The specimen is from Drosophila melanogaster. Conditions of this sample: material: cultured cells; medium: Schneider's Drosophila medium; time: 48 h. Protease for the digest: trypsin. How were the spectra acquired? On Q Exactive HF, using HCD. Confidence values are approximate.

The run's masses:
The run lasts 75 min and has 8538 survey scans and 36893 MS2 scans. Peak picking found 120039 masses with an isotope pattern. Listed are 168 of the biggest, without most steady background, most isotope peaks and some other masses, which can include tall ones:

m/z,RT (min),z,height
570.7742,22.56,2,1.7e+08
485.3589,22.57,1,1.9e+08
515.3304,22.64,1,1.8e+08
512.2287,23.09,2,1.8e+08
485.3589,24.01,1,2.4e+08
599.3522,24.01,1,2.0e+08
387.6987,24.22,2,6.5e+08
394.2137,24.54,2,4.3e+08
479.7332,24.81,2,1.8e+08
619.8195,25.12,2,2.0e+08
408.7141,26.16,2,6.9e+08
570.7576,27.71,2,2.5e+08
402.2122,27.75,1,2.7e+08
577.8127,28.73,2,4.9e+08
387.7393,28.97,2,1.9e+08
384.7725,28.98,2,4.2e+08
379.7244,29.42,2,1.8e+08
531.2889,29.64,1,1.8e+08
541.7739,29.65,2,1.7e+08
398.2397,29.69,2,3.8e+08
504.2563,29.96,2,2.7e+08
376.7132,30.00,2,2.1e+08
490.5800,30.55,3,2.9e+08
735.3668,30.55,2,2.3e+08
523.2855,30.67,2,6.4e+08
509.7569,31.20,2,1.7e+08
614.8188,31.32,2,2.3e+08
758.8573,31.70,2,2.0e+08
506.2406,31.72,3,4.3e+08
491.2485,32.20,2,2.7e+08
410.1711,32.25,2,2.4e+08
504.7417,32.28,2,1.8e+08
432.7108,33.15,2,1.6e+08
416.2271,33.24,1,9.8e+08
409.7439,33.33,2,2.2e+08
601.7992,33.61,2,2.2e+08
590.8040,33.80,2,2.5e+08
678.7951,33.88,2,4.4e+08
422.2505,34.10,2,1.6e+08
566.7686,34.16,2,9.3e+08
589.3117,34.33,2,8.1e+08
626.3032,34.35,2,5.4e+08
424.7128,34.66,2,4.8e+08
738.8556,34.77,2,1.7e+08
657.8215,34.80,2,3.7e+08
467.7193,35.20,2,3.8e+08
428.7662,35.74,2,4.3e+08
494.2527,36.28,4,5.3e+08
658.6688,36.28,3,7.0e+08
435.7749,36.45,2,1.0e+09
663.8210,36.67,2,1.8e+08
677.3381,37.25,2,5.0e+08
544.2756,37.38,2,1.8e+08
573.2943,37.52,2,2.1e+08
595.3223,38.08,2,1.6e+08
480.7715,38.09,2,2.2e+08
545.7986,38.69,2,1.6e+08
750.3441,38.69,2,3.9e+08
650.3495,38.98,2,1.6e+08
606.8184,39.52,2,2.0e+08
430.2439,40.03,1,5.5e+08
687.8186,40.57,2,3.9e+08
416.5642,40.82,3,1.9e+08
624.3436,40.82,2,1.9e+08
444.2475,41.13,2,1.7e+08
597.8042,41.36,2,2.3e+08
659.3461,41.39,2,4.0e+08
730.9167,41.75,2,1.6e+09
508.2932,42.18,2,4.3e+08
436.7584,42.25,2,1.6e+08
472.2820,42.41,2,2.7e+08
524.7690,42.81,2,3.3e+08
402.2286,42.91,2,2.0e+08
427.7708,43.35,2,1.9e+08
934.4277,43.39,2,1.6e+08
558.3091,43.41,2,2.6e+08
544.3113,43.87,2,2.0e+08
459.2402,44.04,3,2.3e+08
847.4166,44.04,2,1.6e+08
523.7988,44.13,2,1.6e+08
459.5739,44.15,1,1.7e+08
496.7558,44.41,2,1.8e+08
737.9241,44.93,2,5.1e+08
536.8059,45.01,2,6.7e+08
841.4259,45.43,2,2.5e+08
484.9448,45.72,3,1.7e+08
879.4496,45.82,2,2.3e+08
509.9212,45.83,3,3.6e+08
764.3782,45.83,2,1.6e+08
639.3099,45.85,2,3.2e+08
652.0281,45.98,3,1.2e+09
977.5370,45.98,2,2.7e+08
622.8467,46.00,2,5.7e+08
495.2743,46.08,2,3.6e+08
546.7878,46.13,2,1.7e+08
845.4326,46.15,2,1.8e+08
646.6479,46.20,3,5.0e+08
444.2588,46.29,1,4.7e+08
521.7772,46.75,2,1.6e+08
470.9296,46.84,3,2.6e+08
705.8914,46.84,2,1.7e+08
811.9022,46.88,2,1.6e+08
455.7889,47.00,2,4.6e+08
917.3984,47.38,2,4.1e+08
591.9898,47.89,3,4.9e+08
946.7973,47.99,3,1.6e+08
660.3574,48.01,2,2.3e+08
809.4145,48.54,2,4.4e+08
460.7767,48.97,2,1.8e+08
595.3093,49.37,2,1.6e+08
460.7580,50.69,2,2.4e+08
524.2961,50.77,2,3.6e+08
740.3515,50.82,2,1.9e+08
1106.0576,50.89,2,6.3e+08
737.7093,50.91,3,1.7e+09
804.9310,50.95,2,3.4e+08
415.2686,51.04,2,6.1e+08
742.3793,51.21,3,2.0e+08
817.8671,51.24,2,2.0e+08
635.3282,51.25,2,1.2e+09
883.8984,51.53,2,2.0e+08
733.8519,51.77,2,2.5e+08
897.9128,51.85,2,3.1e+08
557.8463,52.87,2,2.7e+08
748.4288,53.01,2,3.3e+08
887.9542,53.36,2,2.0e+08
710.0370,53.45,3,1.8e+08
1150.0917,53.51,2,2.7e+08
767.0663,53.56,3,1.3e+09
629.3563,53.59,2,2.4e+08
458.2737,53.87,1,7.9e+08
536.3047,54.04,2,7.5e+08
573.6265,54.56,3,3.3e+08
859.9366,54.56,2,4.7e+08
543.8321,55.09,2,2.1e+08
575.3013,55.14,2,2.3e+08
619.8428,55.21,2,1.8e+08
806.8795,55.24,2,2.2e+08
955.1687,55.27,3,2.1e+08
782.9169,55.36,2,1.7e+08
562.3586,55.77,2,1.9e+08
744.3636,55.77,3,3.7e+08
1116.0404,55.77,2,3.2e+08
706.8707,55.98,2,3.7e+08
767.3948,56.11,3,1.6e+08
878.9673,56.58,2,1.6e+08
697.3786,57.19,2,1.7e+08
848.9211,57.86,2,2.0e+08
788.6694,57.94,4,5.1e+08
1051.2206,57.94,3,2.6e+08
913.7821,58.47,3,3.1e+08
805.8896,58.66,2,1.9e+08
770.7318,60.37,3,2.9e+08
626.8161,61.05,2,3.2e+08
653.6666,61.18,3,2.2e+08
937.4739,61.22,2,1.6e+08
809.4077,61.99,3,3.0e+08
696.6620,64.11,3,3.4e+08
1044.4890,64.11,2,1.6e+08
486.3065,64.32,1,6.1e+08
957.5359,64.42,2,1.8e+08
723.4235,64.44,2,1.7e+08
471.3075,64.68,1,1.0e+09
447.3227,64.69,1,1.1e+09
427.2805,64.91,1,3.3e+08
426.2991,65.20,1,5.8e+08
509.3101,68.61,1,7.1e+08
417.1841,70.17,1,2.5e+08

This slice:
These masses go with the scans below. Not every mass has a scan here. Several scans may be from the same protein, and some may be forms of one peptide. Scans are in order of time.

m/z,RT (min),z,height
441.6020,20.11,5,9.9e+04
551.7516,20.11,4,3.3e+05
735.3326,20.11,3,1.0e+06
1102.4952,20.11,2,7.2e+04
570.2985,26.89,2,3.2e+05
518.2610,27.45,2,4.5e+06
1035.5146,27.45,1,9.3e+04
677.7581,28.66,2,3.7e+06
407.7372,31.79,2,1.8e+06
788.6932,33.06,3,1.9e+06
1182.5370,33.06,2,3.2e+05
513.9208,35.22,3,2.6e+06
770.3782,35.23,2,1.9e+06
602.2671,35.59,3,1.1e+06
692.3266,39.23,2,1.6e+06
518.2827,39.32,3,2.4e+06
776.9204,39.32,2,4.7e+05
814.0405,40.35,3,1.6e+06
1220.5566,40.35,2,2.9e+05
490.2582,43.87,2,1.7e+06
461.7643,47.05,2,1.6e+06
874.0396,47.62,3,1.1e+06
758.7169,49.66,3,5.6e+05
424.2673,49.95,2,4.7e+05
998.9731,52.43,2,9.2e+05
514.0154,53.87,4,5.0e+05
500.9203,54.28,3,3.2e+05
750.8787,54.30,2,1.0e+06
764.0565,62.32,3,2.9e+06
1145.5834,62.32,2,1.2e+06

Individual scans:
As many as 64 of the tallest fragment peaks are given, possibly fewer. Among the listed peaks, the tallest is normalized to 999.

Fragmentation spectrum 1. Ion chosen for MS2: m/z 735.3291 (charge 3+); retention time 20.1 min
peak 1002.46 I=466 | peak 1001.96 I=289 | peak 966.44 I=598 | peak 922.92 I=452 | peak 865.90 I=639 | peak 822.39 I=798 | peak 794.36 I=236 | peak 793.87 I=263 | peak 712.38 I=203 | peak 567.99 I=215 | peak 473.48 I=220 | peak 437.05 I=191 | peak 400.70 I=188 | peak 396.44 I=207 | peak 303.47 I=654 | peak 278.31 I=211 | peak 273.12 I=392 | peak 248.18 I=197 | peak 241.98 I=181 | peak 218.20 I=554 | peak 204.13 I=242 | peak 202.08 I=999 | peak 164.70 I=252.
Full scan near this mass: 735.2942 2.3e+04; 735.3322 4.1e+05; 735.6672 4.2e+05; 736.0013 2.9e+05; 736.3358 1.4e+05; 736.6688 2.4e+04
Labelled peaks: 204.13 -> y2 +GK | 712.38 -> y8 | 793.87 -> y18++ | 822.39 -> y19++ +G | 865.90 -> y20++ +S | 922.92 -> y21++ +N | 966.44 -> y22++ +S | 1001.96 -> y23++ +A | 202.08 -> b2 +SN | 273.12 -> b3 +A | 1002.46 -> y23++ 13C
Top hit: SNASNSGGGGTGHHDGVSHAAAAGK (0.90)

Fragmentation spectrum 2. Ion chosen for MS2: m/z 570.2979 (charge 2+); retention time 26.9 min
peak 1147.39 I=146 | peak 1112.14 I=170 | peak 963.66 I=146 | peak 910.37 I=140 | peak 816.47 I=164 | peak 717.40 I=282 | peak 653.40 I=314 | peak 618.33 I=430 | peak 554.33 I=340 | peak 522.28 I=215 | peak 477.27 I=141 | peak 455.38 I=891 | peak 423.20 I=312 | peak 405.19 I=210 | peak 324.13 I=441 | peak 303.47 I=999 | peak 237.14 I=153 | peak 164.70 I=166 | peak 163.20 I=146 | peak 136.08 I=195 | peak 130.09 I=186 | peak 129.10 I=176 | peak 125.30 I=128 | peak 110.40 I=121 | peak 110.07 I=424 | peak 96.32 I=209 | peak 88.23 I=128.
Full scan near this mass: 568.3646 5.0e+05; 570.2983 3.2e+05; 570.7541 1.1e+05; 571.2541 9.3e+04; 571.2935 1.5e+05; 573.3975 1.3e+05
Labelled peaks: 618.33 -> y6 | 717.40 -> y7 +V | 816.47 -> y8 +V | 477.27 -> y9++ +H | 324.13 -> b3 +EGH | 423.20 -> b4 +V | 522.28 -> b5 +V | 129.10 -> y1-H2O | 130.09 -> y1-NH3 | 554.33 -> y6-CH4SO | 653.40 -> y7-CH4SO | 405.19 -> b4-H2O | 110.07 -> Imm-H
Top hit: EGHVVPAVGM(ox)K (0.90)

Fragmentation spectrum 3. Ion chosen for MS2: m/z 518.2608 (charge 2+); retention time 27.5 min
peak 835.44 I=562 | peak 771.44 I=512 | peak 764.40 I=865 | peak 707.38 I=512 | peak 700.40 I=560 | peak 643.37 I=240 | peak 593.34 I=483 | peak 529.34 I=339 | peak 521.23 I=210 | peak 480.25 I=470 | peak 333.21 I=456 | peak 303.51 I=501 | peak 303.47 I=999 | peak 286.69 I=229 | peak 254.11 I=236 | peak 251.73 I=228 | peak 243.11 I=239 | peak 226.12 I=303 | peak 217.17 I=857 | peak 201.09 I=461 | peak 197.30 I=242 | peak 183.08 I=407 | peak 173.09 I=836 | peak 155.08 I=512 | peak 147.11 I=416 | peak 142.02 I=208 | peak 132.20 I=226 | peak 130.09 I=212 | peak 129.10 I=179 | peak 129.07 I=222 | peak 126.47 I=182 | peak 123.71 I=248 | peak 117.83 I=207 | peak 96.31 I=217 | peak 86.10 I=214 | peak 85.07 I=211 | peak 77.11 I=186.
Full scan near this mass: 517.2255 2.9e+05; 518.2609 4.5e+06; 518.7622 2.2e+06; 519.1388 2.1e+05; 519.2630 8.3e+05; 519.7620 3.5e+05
Labelled peaks: 147.11 -> y1 +K | 333.21 -> y3 +SV | 480.25 -> y4 +M(ox) | 593.34 -> y5 +L | 707.38 -> y6 +N | 764.40 -> y7 +G | 835.44 -> y8 +A | 201.09 -> b2 +EA | 129.10 -> y1-H2O | 130.09 -> y1-NH3 | 529.34 -> y5-CH4SO | 643.37 -> y6-CH4SO | 700.40 -> y7-CH4SO | 183.08 -> b2-H2O | 254.11 -> b3-H2O | 173.09 -> a2 | 129.07 -> AG internal | 243.11 -> AGN internal | 86.10 -> Imm-L/I
Top hit: EAAGNLM(ox)SVK (0.99)

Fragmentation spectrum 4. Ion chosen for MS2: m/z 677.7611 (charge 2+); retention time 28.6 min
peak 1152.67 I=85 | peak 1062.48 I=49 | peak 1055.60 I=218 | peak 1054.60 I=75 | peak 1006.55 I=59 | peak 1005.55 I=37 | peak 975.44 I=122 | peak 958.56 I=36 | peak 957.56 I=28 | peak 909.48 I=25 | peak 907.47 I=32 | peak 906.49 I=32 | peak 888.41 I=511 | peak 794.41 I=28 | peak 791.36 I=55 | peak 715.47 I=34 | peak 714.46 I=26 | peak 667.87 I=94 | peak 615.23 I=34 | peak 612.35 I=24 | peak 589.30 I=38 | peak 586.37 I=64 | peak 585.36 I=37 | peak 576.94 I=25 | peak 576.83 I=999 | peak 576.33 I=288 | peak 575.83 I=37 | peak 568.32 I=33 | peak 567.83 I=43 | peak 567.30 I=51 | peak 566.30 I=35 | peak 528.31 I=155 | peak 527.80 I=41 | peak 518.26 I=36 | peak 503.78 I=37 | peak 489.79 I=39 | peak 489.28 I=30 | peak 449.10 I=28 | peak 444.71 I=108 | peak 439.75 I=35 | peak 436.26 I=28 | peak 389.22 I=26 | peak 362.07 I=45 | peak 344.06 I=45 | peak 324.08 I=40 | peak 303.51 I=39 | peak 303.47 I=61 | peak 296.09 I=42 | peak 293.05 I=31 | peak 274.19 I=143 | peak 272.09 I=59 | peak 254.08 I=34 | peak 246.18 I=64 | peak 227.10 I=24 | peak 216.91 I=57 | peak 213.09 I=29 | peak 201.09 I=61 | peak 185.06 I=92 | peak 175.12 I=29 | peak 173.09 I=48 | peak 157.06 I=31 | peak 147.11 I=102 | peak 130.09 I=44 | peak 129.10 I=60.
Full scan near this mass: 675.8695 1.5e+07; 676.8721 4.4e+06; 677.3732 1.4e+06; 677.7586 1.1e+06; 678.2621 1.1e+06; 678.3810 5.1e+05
Labelled peaks: -
Top hit: no confident match

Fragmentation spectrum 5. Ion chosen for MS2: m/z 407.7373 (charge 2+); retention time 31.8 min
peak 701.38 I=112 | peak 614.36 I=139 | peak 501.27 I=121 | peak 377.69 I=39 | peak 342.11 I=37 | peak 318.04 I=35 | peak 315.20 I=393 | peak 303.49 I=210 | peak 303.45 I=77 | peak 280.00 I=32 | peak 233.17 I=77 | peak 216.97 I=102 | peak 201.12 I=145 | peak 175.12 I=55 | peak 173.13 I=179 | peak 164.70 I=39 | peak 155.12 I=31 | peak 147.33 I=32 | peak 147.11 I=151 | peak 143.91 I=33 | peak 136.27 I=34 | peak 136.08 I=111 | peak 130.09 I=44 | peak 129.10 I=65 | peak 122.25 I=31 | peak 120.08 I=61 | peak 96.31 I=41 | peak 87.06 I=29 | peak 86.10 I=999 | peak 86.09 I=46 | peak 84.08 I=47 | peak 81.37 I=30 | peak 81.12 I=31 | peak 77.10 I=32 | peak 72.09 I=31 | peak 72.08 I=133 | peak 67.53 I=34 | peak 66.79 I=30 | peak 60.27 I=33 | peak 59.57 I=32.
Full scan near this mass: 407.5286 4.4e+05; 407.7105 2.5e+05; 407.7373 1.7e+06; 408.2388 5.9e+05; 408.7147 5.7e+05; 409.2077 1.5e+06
Labelled peaks: 147.11 -> y1 +K | 315.20 -> y3 +PA | 501.27 -> y5 +GE | 614.36 -> y6 +L | 701.38 -> y7 +S | 201.12 -> b2 +LS | 129.10 -> y1-H2O | 130.09 -> y1-NH3 | 173.13 -> a2 | 84.08 -> Imm-K-NH3 | 86.10 -> Imm-L/I
Top hit: LSLGEPAK (0.99)

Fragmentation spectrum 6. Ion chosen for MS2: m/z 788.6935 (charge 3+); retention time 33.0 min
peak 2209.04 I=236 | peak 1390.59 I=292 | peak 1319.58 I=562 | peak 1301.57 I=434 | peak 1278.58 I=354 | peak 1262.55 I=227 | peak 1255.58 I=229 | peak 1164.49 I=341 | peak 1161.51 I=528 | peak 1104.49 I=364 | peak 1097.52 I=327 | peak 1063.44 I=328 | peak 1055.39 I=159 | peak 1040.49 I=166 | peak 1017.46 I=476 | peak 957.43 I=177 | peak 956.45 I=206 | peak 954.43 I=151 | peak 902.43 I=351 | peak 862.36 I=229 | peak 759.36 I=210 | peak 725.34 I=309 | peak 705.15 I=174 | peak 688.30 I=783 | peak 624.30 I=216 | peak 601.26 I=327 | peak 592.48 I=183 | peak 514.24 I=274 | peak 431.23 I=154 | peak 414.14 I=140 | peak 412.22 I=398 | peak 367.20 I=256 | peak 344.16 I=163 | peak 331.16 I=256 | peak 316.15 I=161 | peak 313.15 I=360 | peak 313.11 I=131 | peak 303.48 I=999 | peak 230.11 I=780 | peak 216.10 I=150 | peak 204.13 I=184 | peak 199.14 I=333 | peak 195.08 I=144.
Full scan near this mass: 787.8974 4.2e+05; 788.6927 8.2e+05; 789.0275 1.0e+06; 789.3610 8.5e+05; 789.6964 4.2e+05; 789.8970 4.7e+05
Labelled peaks: 204.13 -> y2 +GK | 367.20 -> y3 +Y | 514.24 -> y4 +M(ox) | 601.26 -> y5 +S | 688.30 -> y6 +S | 902.43 -> y8 +LT | 1017.46 -> y9 +D | 1104.49 -> y10 +S | 1161.51 -> y11 +G | 1262.55 -> y12 +T | 1319.58 -> y13 +G | 1390.59 -> y14 +A | 230.11 -> b2 +TQ | 331.16 -> b3 +T | 759.36 -> b7 | 624.30 -> y6-CH4SO | 1040.49 -> y10-CH4SO | 1097.52 -> y11-CH4SO | 1255.58 -> y13-CH4SO | 1301.57 -> y13-H2O | 313.15 -> b3-H2O | 412.22 -> b4-H2O | 956.45 -> b9-H2O | 957.43 -> b9-NH3 | 216.10 -> QS internal | 344.16 -> QSQ internal
Top hit: TQTVSNQSQAGTGSDLTSSM(ox)YGK (0.99)

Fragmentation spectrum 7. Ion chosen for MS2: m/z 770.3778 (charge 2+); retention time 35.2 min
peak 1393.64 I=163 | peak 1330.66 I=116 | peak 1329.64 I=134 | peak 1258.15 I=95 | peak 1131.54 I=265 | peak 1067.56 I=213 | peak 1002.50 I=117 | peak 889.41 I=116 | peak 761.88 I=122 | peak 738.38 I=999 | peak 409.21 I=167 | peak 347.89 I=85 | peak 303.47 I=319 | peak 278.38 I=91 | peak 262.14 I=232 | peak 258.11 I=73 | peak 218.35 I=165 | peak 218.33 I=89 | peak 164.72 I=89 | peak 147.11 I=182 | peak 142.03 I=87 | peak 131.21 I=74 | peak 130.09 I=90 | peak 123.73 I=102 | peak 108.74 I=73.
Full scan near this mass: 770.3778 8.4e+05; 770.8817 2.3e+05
Labelled peaks: 147.11 -> y1 +K | 262.14 -> y2 +D | 409.21 -> y3 +F | 738.38 -> y6 +SIE | 889.41 -> b8 | 1002.50 -> b9 +I | 1131.54 -> b10 +E | 1393.64 -> b12 +FD | 130.09 -> y1-NH3 | 1067.56 -> b10-CH4SO | 1329.64 -> b12-CH4SO | 761.88 -> p-NH3++
Top hit: RLQEAGM(ox)SIEFDK (0.99)

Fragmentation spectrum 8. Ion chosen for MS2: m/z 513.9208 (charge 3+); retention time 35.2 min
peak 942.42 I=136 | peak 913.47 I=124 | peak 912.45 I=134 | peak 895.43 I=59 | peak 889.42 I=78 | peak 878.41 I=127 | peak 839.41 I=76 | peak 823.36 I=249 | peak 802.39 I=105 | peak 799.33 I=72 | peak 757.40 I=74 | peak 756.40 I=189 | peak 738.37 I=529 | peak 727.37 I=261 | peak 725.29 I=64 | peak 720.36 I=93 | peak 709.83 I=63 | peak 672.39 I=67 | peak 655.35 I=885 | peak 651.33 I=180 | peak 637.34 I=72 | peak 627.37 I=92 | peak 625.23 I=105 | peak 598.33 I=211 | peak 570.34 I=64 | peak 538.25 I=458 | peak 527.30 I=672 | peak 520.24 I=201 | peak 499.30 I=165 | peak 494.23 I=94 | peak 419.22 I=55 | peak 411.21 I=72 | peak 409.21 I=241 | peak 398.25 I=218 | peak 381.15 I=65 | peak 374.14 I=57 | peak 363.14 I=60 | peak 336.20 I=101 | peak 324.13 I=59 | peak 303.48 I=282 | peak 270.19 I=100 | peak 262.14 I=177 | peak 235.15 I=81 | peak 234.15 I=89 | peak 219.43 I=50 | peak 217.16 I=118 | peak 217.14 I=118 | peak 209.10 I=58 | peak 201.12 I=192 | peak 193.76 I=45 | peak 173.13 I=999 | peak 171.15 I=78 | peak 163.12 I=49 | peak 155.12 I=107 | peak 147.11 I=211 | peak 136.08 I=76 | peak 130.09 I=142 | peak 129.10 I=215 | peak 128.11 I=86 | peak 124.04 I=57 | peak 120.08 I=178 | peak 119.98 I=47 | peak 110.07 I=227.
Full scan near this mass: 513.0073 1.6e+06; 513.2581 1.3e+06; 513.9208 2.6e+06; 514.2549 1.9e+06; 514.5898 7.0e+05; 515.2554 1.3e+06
The same neutral mass as scan 7, at another charge and at about the same time. Shared peaks include scan 7's b8, y1, y2, y3 and y6.
Labelled peaks: 147.11 -> y1 +K | 262.14 -> y2 +D | 409.21 -> y3 +F | 538.25 -> y4 +E | 651.33 -> y5 +I | 738.37 -> y6 +S | 942.42 -> y8 +GM(ox) | 270.19 -> b2 +RL | 398.25 -> b3 +Q | 527.30 -> b4 +E | 598.33 -> b5 +A | 655.35 -> b6 +G | 802.39 -> b7 +M(ox) | 889.42 -> b8 +S | 129.10 -> y1-H2O | 130.09 -> y1-NH3 | 520.24 -> y4-H2O | 720.36 -> y6-H2O | 637.34 -> b6-H2O | 499.30 -> a4 | 570.34 -> a5 | 173.13 -> SI-CO internal | 201.12 -> SI internal | 120.08 -> Imm-F
Top hit: RLQEAGM(ox)SIEFDK (0.99)

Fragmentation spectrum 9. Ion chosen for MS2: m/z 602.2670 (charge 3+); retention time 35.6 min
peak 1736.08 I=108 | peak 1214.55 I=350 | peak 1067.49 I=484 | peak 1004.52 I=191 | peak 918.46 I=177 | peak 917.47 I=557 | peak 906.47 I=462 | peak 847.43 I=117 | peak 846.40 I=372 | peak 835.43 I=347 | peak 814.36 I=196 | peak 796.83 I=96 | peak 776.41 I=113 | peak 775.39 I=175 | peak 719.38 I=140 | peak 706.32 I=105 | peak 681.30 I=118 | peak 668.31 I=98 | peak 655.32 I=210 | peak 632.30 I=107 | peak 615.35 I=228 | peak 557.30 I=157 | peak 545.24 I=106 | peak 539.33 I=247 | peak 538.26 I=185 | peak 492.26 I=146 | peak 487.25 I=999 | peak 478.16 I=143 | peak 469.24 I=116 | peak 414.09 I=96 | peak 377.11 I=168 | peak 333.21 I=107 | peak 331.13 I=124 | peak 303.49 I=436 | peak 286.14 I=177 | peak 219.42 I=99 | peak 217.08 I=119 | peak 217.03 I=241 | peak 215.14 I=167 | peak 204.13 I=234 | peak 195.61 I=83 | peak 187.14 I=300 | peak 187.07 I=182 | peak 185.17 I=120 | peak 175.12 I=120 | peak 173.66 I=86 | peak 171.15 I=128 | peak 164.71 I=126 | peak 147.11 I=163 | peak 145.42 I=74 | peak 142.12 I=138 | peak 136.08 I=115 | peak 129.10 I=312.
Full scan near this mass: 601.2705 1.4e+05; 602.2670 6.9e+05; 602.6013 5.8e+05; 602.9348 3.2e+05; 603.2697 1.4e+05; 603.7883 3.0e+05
Labelled peaks: 147.11 -> y1 +K | 204.13 -> y2 +G | 195.61 -> y4++ +GE | 487.25 -> y5 +P | 615.35 -> y6 +K | 835.43 -> y8 +GY | 906.47 -> y9 +A | 1067.49 -> y10 +C[+58.0055] | 1214.55 -> y11 +F | 681.30 -> y12++ +M[+15.9949] | 215.14 -> b2 +IT | 129.10 -> y1-H2O | 469.24 -> y5-H2O | 187.14 -> a2 | 331.13 -> TDN internal | 377.11 -> DNM[+15.9949] internal | 478.16 -> TDNM[+15.9949] internal | 136.08 -> Imm-Y
Top hit: ITDNM[+15.9949]FC[+58.0055]AGYKPGEGK (0.90)

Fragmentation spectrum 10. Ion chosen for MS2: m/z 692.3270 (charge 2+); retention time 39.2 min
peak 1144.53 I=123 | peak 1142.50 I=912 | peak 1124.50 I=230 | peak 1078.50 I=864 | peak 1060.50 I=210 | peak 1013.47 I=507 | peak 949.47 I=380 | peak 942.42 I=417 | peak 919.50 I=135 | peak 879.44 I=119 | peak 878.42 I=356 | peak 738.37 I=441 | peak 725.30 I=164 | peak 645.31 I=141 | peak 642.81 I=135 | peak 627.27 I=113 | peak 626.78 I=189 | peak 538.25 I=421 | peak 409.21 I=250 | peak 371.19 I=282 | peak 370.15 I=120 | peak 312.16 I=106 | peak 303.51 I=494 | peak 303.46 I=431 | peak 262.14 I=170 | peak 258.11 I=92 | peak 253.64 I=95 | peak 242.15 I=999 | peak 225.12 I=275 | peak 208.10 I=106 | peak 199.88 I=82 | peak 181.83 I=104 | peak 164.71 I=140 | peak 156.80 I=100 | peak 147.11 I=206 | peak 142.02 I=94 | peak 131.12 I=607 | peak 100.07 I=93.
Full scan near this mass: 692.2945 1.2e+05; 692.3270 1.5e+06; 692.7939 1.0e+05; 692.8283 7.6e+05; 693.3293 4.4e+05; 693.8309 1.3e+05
Relative to scan 8, this peptide measures about 156.10 Da lighter. Recurring here: that scan's y1, y2, y3, y4, y6 and y8. Shifted by that mass: that scan's b3 to 242.15 (b2 here), b4 to 371.19 (b3 here).
Labelled peaks: 147.11 -> y1 +K | 262.14 -> y2 +D | 409.21 -> y3 +F | 538.25 -> y4 +E | 738.37 -> y6 +SI | 942.42 -> y8 +GM(ox) | 1013.47 -> y9 +A | 1142.50 -> y10 +E | 242.15 -> b2 +LQ | 371.19 -> b3 +E | 878.42 -> y8-CH4SO | 949.47 -> y9-CH4SO | 1078.50 -> y10-CH4SO | 1124.50 -> y10-H2O | 626.78 -> y11-H2O++ | 627.27 -> y11-NH3++ | 225.12 -> b2-NH3 | 258.11 -> QE internal
Top hit: LQEAGM(ox)SIEFDK (0.99)

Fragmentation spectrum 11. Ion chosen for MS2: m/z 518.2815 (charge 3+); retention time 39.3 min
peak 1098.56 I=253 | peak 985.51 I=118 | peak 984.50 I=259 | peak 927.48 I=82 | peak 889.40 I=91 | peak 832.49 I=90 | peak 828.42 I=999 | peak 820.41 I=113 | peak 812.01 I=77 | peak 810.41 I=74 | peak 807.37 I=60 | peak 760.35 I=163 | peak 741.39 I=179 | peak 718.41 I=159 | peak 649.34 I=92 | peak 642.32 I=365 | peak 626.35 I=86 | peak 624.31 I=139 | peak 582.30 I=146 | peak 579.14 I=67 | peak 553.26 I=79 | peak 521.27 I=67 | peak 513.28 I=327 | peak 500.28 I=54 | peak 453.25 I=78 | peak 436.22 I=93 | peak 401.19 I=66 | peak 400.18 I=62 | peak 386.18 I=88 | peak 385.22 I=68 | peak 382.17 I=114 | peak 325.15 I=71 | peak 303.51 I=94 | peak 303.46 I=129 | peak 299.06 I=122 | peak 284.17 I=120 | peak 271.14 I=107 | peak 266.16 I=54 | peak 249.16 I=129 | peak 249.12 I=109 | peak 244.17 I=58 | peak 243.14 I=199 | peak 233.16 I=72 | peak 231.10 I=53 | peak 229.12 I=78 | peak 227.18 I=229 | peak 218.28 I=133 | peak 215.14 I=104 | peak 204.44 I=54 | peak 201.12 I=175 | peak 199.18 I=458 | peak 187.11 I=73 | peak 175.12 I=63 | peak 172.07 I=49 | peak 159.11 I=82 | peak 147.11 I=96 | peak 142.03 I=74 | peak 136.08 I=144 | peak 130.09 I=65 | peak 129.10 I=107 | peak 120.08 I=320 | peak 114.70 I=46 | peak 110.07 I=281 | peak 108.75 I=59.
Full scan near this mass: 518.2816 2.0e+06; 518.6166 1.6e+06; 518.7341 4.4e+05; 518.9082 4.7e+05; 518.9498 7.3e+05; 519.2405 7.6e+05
Labelled peaks: 147.11 -> y1 +K | 284.17 -> y2 +H | 385.22 -> y3 +T | 513.28 -> y5 +GA | 642.32 -> y6 +E | 741.39 -> y7 +V | 828.42 -> y8 +S | 927.48 -> y9 +V | 984.50 -> y10 +G | 1098.56 -> y11 +N | 227.18 -> b2 +IL | 626.35 -> b6 | 129.10 -> y1-H2O | 130.09 -> y1-NH3 | 266.16 -> y2-H2O | 624.31 -> y6-H2O | 810.41 -> y8-H2O | 199.18 -> a2 | 159.11 -> VS-CO internal | 172.07 -> NG internal | 187.11 -> VS internal | 201.12 -> EV-CO internal | 215.14 -> LE-CO internal | 229.12 -> EV internal | 243.14 -> LE internal | 271.14 -> VNG internal | 400.18 -> EVNG internal | 110.07 -> Imm-H
Top hit: ILEVNGVSVEGATHK (0.99)

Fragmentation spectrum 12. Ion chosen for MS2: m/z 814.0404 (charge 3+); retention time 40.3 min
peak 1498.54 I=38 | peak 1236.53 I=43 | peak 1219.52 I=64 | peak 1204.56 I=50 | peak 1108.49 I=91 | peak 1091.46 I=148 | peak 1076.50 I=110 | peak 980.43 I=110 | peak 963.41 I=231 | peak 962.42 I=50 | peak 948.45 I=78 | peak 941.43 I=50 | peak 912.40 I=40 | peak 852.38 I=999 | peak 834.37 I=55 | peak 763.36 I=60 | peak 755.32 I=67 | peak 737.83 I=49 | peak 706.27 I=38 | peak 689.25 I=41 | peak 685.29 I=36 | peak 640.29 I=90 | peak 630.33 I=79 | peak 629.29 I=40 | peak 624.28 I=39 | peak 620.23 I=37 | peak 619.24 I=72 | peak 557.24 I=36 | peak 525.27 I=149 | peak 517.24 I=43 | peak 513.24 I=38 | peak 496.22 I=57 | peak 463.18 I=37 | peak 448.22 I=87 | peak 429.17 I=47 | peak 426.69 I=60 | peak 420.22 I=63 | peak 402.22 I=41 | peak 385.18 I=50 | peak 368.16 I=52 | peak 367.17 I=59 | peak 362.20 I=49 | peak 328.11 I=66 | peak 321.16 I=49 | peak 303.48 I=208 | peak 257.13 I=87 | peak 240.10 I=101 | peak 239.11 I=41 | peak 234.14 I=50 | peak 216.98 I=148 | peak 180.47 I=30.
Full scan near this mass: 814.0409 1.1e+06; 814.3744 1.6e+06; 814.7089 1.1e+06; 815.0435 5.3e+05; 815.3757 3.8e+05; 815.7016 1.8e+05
Labelled peaks: 234.14 -> y2 +SK | 362.20 -> y3 +Q | 525.27 -> y4 +Y | 640.29 -> y5 +D | 755.32 -> y6 +D | 852.38 -> y7 +P | 426.69 -> y7++ | 980.43 -> y8 +Q | 1108.49 -> y9 +Q | 1236.53 -> y10 +Q | 448.22 -> b5 | 763.36 -> b8 +SID | 948.45 -> b10 +GQ | 1076.50 -> b11 +Q | 1204.56 -> b12 +Q | 834.37 -> y7-H2O | 962.42 -> y8-H2O | 963.41 -> y8-NH3 | 1091.46 -> y9-NH3 | 1219.52 -> y10-NH3 | 737.83 -> y12-H2O++ | 517.24 -> b6-H2O | 630.33 -> b7-H2O | 420.22 -> a5 | 257.13 -> QQ internal | 328.11 -> PDD internal | 429.17 -> DGQQ internal | 619.24 -> PDDYQ internal | 706.27 -> PDDYQS internal
Top hit: VGSGFSIDGQQQQQQPDDYQSK (0.99)

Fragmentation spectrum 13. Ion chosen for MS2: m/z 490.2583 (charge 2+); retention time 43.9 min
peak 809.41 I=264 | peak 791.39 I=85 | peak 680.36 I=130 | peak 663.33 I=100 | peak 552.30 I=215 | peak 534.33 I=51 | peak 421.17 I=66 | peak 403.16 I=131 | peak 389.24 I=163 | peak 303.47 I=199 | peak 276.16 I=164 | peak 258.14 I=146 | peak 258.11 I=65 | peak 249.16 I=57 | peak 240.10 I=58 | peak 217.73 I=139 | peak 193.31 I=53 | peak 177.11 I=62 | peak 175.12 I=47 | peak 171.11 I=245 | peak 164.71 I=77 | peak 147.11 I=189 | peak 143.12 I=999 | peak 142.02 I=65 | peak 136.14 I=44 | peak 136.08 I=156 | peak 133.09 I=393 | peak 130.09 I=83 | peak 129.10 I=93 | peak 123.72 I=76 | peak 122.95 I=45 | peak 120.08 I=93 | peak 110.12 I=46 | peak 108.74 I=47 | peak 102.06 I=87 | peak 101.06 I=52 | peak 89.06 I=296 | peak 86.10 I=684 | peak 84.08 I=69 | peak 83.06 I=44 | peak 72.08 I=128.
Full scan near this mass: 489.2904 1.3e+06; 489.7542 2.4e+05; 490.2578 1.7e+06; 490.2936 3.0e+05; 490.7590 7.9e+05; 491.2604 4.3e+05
Labelled peaks: 147.11 -> y1 +K | 276.16 -> y2 +E | 389.24 -> y3 +L | 552.30 -> y4 +Y | 680.36 -> y5 +Q | 809.41 -> y6 +E | 171.11 -> b2 +GL | 129.10 -> y1-H2O | 130.09 -> y1-NH3 | 258.14 -> y2-H2O | 663.33 -> y5-NH3 | 143.12 -> a2 | 240.10 -> EQ-H2O internal | 258.11 -> EQ internal | 403.16 -> EQY-H2O internal | 421.17 -> EQY internal | 84.08 -> Imm-K-NH3 | 86.10 -> Imm-L/I | 102.06 -> Imm-E | 136.08 -> Imm-Y
Top hit: GLEQYLEK (0.99)

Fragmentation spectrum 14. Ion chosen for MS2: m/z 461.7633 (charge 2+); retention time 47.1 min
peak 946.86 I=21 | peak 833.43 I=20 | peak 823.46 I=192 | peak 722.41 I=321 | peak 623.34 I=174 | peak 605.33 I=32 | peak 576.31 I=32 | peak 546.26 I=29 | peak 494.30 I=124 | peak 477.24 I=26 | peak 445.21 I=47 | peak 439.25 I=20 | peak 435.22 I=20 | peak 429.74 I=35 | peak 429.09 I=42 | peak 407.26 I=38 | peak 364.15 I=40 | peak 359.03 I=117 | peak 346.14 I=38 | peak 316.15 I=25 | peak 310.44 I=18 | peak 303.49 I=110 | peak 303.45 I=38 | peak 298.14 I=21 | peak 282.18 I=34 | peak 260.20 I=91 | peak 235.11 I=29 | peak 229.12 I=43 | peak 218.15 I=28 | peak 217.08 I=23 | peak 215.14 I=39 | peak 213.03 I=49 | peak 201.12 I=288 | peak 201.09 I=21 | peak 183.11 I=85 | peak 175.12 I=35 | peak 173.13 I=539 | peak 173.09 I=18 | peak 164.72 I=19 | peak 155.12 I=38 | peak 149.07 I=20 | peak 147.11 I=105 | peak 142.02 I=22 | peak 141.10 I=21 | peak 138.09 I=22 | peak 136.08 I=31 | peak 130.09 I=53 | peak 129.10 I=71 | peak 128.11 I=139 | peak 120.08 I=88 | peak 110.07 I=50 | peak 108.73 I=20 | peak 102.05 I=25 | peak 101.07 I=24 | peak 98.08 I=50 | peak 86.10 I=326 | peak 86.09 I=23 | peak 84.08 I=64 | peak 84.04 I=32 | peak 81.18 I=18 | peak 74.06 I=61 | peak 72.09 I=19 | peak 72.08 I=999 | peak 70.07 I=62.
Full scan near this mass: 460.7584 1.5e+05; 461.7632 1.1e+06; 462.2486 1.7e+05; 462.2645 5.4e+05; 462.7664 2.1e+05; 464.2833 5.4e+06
Labelled peaks: 147.11 -> y1 +K | 260.20 -> y2 +L | 407.26 -> y3 +F | 494.30 -> y4 +S | 623.34 -> y5 +E | 722.41 -> y6 +V | 823.46 -> y7 +T | 201.12 -> b2 +VT | 129.10 -> y1-H2O | 130.09 -> y1-NH3 | 605.33 -> y5-H2O | 183.11 -> b2-H2O | 282.18 -> b3-H2O | 173.13 -> a2 | 217.08 -> ES internal | 229.12 -> VE internal | 235.11 -> SF internal | 298.14 -> VES-H2O internal | 316.15 -> VES internal | 346.14 -> ESF-H2O internal | 364.15 -> ESF internal | 477.24 -> ESFL internal | 72.08 -> Imm-V | 74.06 -> Imm-T | 84.04 -> Imm-E-H2O | 84.08 -> Imm-K-NH3 | 86.10 -> Imm-L/I | 102.05 -> Imm-E | 120.08 -> Imm-F
Top hit: VTVESFLK (0.90)

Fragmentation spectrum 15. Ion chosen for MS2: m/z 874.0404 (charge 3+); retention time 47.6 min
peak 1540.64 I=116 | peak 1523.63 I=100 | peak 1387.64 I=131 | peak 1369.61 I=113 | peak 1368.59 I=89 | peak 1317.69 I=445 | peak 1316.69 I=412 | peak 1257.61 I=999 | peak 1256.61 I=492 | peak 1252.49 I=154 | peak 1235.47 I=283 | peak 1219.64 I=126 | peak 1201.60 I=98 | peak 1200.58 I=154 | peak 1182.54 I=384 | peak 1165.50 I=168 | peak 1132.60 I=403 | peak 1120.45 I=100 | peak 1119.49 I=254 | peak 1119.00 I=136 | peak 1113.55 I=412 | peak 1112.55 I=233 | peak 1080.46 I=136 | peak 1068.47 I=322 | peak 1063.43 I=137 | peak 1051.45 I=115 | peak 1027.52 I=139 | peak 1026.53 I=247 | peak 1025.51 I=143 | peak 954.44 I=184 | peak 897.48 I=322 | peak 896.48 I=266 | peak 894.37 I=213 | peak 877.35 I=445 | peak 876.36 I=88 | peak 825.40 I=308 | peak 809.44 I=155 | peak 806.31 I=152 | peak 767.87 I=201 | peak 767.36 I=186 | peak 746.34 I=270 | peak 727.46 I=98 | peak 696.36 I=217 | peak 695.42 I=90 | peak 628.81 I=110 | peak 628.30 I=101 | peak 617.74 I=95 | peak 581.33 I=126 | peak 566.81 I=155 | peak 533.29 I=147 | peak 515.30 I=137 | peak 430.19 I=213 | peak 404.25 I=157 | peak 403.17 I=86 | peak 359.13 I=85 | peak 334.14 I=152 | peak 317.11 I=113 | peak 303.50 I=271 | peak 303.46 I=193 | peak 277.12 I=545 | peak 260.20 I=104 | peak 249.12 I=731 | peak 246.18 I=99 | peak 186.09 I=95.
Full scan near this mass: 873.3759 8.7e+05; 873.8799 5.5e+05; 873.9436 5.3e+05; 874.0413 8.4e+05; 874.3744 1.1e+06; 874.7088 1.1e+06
Labelled peaks: 260.20 -> y2 +LK | 404.25 -> y4 +GS | 533.29 -> y5 +E | 696.36 -> y6 +Y | 825.40 -> y7 +E | 954.44 -> y8 +E | 1068.47 -> y9 +N | 1182.54 -> y10 +N | 1368.59 -> y11 +W | 1540.64 -> y13 +GD | 894.37 -> b8 | 1080.46 -> b9 +W | 1252.49 -> b11 +GD | 1051.45 -> y9-NH3 | 1165.50 -> y10-NH3 | 1523.63 -> y13-NH3 | 806.31 -> b7-NH3 | 403.17 -> b7-H2O++ | 876.36 -> b8-H2O | 877.35 -> b8-NH3 | 1063.43 -> b9-NH3 | 1120.45 -> b10-NH3 | 1235.47 -> b11-NH3 | 617.74 -> b11-H2O++
Top hit: QQQAHDDAWGDWNNEEYEGSLK (0.99)

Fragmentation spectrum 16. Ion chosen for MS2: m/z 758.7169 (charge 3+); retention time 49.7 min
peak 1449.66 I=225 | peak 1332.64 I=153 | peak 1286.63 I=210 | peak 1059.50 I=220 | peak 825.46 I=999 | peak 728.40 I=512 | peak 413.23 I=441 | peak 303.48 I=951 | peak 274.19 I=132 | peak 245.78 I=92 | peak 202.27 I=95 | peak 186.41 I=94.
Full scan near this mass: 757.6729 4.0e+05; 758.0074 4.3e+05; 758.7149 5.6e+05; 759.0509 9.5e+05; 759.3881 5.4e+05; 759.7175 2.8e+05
Labelled peaks: 728.40 -> y8 | 825.46 -> y9 +P | 413.23 -> y9++ | 1059.50 -> b9 | 1286.63 -> b11 +LN | 1449.66 -> b12 +Y
Top hit: VPHVQGYYDLNYPPASLGAGR (0.60)

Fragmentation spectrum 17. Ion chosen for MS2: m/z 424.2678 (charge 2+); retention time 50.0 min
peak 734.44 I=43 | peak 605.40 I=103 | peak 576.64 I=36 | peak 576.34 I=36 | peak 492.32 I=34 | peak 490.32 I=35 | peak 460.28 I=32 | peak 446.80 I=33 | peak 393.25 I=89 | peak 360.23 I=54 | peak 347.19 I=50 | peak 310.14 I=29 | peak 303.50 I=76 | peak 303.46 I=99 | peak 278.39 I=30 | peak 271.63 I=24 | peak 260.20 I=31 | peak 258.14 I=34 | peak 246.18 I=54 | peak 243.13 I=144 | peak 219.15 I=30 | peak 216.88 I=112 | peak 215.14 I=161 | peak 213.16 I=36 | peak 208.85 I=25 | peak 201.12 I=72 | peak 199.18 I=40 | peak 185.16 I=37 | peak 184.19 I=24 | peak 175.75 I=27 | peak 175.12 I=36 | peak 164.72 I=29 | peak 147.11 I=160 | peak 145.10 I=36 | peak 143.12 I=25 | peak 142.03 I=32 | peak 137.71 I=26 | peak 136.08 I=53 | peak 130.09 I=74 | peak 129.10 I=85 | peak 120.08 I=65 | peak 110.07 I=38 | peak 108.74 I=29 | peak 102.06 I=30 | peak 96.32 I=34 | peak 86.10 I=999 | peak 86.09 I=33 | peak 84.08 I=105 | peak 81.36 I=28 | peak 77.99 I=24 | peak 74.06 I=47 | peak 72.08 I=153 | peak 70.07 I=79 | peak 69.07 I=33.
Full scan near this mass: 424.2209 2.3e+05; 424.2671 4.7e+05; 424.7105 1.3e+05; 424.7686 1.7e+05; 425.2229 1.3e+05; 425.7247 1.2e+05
Labelled peaks: 147.11 -> y1 +K | 246.18 -> y2 +V | 393.25 -> y3 +F | 492.32 -> y4 +V | 605.40 -> y5 +L | 734.44 -> y6 +E | 243.13 -> b2 +IE | 129.10 -> y1-H2O | 130.09 -> y1-NH3 | 215.14 -> a2 | 185.16 -> LV-CO internal | 213.16 -> LV internal | 360.23 -> LVF internal | 72.08 -> Imm-V | 84.08 -> Imm-K-NH3 | 86.10 -> Imm-L/I | 102.06 -> Imm-E | 120.08 -> Imm-F
Top hit: IELVFVK (0.99)

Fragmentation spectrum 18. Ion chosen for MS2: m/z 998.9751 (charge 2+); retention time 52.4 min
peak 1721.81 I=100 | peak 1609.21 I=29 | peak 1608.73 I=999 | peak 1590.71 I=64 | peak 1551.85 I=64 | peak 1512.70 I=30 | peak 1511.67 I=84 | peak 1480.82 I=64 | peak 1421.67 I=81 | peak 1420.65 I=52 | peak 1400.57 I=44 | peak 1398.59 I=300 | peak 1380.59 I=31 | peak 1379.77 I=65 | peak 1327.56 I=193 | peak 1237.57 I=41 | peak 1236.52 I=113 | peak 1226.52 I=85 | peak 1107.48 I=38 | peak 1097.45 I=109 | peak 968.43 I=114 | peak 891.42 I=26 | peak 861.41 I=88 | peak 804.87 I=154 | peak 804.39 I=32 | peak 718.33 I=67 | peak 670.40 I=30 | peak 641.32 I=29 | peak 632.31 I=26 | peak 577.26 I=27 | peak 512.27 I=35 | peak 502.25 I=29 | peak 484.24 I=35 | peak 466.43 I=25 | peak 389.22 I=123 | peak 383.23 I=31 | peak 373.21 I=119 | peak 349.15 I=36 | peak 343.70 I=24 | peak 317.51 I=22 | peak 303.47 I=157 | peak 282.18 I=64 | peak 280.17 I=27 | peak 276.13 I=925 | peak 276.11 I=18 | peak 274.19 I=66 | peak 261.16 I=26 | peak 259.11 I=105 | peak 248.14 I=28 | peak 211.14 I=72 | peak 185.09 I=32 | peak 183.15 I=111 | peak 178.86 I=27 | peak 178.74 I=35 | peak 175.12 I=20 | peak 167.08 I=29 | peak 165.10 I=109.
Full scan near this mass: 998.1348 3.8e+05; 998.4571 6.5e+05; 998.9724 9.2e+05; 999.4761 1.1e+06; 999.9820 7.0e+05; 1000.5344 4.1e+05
Labelled peaks: 373.21 -> y3 +PEK | 502.25 -> y4 +E | 718.33 -> y6 +SE | 968.43 -> y8 +YS | 1097.45 -> y9 +E | 1226.52 -> y10 +E | 1327.56 -> y11 +T | 1398.59 -> y12 +A | 1511.67 -> y13 +I | 1608.73 -> y14 +P | 804.87 -> y14++ | 861.41 -> y15++ +I | 276.13 -> b2 +FQ | 389.22 -> b3 +I | 670.40 -> b6 +PIA | 1721.81 -> b15 | 484.24 -> y4-H2O | 1380.59 -> y12-H2O | 1590.71 -> y14-H2O | 259.11 -> b2-NH3 | 248.14 -> a2 | 183.15 -> IP-CO internal | 211.14 -> IP internal | 282.18 -> PIA internal | 383.23 -> PIAT internal | 512.27 -> PIATE internal | 641.32 -> PIATEE internal
Top hit: FQIPIATEEYSSEEPEK (0.99)

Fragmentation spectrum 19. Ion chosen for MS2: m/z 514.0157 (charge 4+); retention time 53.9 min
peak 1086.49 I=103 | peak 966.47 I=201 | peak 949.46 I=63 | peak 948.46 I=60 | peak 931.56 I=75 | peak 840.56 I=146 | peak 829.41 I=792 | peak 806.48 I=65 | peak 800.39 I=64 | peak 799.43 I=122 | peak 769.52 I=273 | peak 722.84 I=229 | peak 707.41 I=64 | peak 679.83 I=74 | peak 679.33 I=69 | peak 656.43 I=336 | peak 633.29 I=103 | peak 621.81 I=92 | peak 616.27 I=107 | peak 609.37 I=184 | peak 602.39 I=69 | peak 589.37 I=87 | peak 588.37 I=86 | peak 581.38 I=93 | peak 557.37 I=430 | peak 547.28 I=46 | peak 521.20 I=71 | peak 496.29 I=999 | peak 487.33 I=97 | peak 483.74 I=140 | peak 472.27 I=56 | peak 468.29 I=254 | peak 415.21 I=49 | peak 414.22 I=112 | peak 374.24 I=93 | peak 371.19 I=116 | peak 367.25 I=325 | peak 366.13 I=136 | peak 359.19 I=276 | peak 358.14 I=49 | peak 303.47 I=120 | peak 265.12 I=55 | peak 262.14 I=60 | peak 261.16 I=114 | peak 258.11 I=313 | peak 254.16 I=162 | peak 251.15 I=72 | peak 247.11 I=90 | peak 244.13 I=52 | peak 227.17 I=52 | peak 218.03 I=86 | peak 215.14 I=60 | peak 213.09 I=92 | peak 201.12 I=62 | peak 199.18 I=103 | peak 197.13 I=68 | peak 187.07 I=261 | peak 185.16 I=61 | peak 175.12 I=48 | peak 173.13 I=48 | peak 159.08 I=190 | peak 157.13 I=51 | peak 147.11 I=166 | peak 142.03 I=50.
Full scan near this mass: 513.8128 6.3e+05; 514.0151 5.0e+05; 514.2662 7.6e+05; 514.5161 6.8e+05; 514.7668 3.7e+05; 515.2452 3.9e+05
Labelled peaks: 147.11 -> y1 +K | 262.14 -> y2 +D | 359.19 -> y3 +P | 472.27 -> y4 +L | 633.29 -> y5 +C[+58.0055] | 829.41 -> y7 +PV | 415.21 -> y7++ | 966.47 -> y8 +H | 483.74 -> y8++ | 621.81 -> y10++ +YI | 679.33 -> y11++ +D | 722.84 -> y12++ +S | 254.16 -> b2 +RP | 367.25 -> b3 +I | 496.29 -> b4 +E | 609.37 -> b5 +L | 244.13 -> y2-H2O | 948.46 -> y8-H2O | 175.12 -> b3-H2O++ | 468.29 -> a4 | 581.38 -> a5 | 173.13 -> LS-CO internal | 197.13 -> PV internal | 201.12 -> LS internal | 213.09 -> PD internal | 251.15 -> IH internal | 358.14 -> PVC[+58.0055] internal | 366.13 -> SDY internal | 414.22 -> YIH internal | 679.83 -> y11++ 13C | 949.46 -> y8-H2O 13C
Top hit: RPIELSDYIHPVC[+58.0055]LPDK (0.90)
Looks chimeric with: DAALVPSLLK, charge 2, m/z 513.81; its peaks: 187.07 -> b2 | 258.11 -> b3 | 371.19 -> b4 | 557.37 -> y5 | 656.43 -> y6 | 769.52 -> y7

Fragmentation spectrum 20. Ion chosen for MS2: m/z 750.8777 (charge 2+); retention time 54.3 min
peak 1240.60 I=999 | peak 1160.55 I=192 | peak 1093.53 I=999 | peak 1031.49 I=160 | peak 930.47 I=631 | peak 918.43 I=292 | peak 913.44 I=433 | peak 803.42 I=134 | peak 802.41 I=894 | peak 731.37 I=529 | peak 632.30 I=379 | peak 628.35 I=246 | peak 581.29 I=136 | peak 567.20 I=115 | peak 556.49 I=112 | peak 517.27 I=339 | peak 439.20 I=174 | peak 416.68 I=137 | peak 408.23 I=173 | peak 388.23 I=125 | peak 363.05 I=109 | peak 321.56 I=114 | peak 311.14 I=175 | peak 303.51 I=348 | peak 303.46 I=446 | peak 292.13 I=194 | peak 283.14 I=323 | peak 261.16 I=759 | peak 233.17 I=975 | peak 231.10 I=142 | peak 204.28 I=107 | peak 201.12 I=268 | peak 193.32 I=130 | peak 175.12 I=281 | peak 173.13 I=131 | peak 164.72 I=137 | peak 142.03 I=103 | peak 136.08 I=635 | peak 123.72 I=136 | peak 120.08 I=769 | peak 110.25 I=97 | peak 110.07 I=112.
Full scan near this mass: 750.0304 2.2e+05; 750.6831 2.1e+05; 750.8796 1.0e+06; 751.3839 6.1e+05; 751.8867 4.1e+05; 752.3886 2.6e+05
Labelled peaks: 175.12 -> y1 +R | 388.23 -> y3 +VN | 517.27 -> y4 +E | 632.30 -> y5 +D | 731.37 -> y6 +V | 802.41 -> y7 +A | 930.47 -> y8 +Q | 1093.53 -> y9 +Y | 1240.60 -> y10 +F | 261.16 -> b2 +FI | 408.23 -> b3 +F | 913.44 -> y8-NH3 | 233.17 -> a2 | 283.14 -> FY-CO internal | 292.13 -> YQ internal | 311.14 -> FY internal | 439.20 -> FYQ internal | 120.08 -> Imm-F | 136.08 -> Imm-Y
Top hit: FIFYQAVDEVNR (0.99)

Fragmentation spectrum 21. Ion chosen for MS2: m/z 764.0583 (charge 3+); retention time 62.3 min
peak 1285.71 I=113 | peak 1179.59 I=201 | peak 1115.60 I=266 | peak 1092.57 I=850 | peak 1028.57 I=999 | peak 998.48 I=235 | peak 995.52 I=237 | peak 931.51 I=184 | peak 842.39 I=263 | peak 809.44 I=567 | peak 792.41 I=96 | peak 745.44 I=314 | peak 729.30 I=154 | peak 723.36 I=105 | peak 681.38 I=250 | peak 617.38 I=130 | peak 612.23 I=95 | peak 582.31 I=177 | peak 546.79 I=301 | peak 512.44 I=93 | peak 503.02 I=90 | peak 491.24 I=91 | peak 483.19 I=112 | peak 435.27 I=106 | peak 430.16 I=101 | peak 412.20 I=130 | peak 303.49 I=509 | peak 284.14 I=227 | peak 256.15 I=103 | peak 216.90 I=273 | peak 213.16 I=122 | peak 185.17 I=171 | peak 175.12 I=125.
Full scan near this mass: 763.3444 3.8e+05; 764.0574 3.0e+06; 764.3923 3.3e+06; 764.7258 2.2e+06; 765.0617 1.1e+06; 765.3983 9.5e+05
Labelled peaks: 175.12 -> y1 +R | 435.27 -> y3 +LF | 582.31 -> y4 +M(ox) | 681.38 -> y5 +V | 809.44 -> y6 +Q | 995.52 -> y7 +W | 1092.57 -> y8 +P | 546.79 -> y8++ | 1179.59 -> y9 +S | 213.16 -> b2 +IV | 842.39 -> b8 | 998.48 -> b10 +VG | 617.38 -> y5-CH4SO | 745.44 -> y6-CH4SO | 792.41 -> y6-NH3 | 931.51 -> y7-CH4SO | 1028.57 -> y8-CH4SO | 1115.60 -> y9-CH4SO | 1285.71 -> y11-CH4SO | 185.17 -> a2 | 256.15 -> PW-CO internal | 284.14 -> PW internal | 412.20 -> PWQ internal
Top hit: IVEGQDAEVGLSPWQVM(ox)LFR (0.99)

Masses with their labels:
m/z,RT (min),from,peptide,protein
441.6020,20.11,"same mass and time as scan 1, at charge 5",SNASNSGGGGTGHHDGVSHAAAAGK,lig
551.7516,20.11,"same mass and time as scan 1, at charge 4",SNASNSGGGGTGHHDGVSHAAAAGK,lig
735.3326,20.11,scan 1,SNASNSGGGGTGHHDGVSHAAAAGK,lig
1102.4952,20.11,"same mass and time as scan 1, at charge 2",SNASNSGGGGTGHHDGVSHAAAAGK,lig
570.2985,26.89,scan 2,EGHVVPAVGM(ox)K,Snx27
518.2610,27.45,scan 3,EAAGNLM(ox)SVK,GIP
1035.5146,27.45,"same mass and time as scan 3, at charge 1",EAAGNLM(ox)SVK,GIP
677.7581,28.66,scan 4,no label,-
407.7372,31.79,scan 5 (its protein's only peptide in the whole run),LSLGEPAK,vir-1 (rests on one peptide)
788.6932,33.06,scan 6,TQTVSNQSQAGTGSDLTSSM(ox)YGK,lig
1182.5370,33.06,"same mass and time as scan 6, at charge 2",TQTVSNQSQAGTGSDLTSSM(ox)YGK,lig
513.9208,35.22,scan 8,RLQEAGM(ox)SIEFDK,GIP
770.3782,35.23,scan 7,RLQEAGM(ox)SIEFDK,GIP
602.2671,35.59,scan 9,ITDNM[+15.9949]FC[+58.0055]AGYKPGEGK,"F2 of Bos taurus, a contaminant"
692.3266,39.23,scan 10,LQEAGM(ox)SIEFDK,GIP
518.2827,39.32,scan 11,ILEVNGVSVEGATHK,Snx27
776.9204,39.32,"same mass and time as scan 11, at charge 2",ILEVNGVSVEGATHK,Snx27
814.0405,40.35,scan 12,VGSGFSIDGQQQQQQPDDYQSK,lig
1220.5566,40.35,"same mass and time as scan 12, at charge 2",VGSGFSIDGQQQQQQPDDYQSK,lig
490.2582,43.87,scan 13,GLEQYLEK,Snx27
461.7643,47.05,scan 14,VTVESFLK,LD12396p (Q95RT3)
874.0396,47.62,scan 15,QQQAHDDAWGDWNNEEYEGSLK,lig
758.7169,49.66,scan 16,VPHVQGYYDLNYPPASLGAGR (uncertain),"lig, if the peptide is right"
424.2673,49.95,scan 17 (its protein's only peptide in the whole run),IELVFVK,IP11715p (Q4V666) (rests on one peptide)
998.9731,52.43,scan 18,FQIPIATEEYSSEEPEK,LD12396p (Q95RT3)
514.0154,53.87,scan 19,RPIELSDYIHPVC[+58.0055]LPDK,"F2 of Bos taurus, a contaminant"
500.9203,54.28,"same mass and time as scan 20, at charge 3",FIFYQAVDEVNR,Snx27
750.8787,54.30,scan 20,FIFYQAVDEVNR,Snx27
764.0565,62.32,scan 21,IVEGQDAEVGLSPWQVM(ox)LFR,"F2 of Bos taurus, a contaminant"
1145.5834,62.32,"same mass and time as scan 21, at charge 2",IVEGQDAEVGLSPWQVM(ox)LFR,"F2 of Bos taurus, a contaminant"

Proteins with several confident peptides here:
- Scans 1, 6, 12 and 15: 4 peptides of Protein lingerer (lig, Q86S05). These scans cover residues 22-46, 305-326, 620-641 and 1217-1239 of its 1375 residues. Scan 16 may belong here too.
- Scans 2, 11, 13 and 20: 4 peptides of LD13361p (Snx27, Q9W486). These scans cover residues 106-120, 243-250, 382-393 and 442-452 of its 531 residues.
- Scans 3, 7, 8 and 10: 3 peptides of Copia protein (GIP, P04146). These scans cover residues 353-375 of its 1409 residues.
- Scans 9, 19 and 21: 3 peptides of Prothrombin (F2, P00735, Bos taurus), a common contaminant. These scans cover residues 367-386, 473-489 and 547-562 of its 625 residues.
- Scans 14 and 18: 2 peptides of LD12396p (CG5515, Q95RT3). These scans cover residues 35-51 and 151-158 of its 244 residues.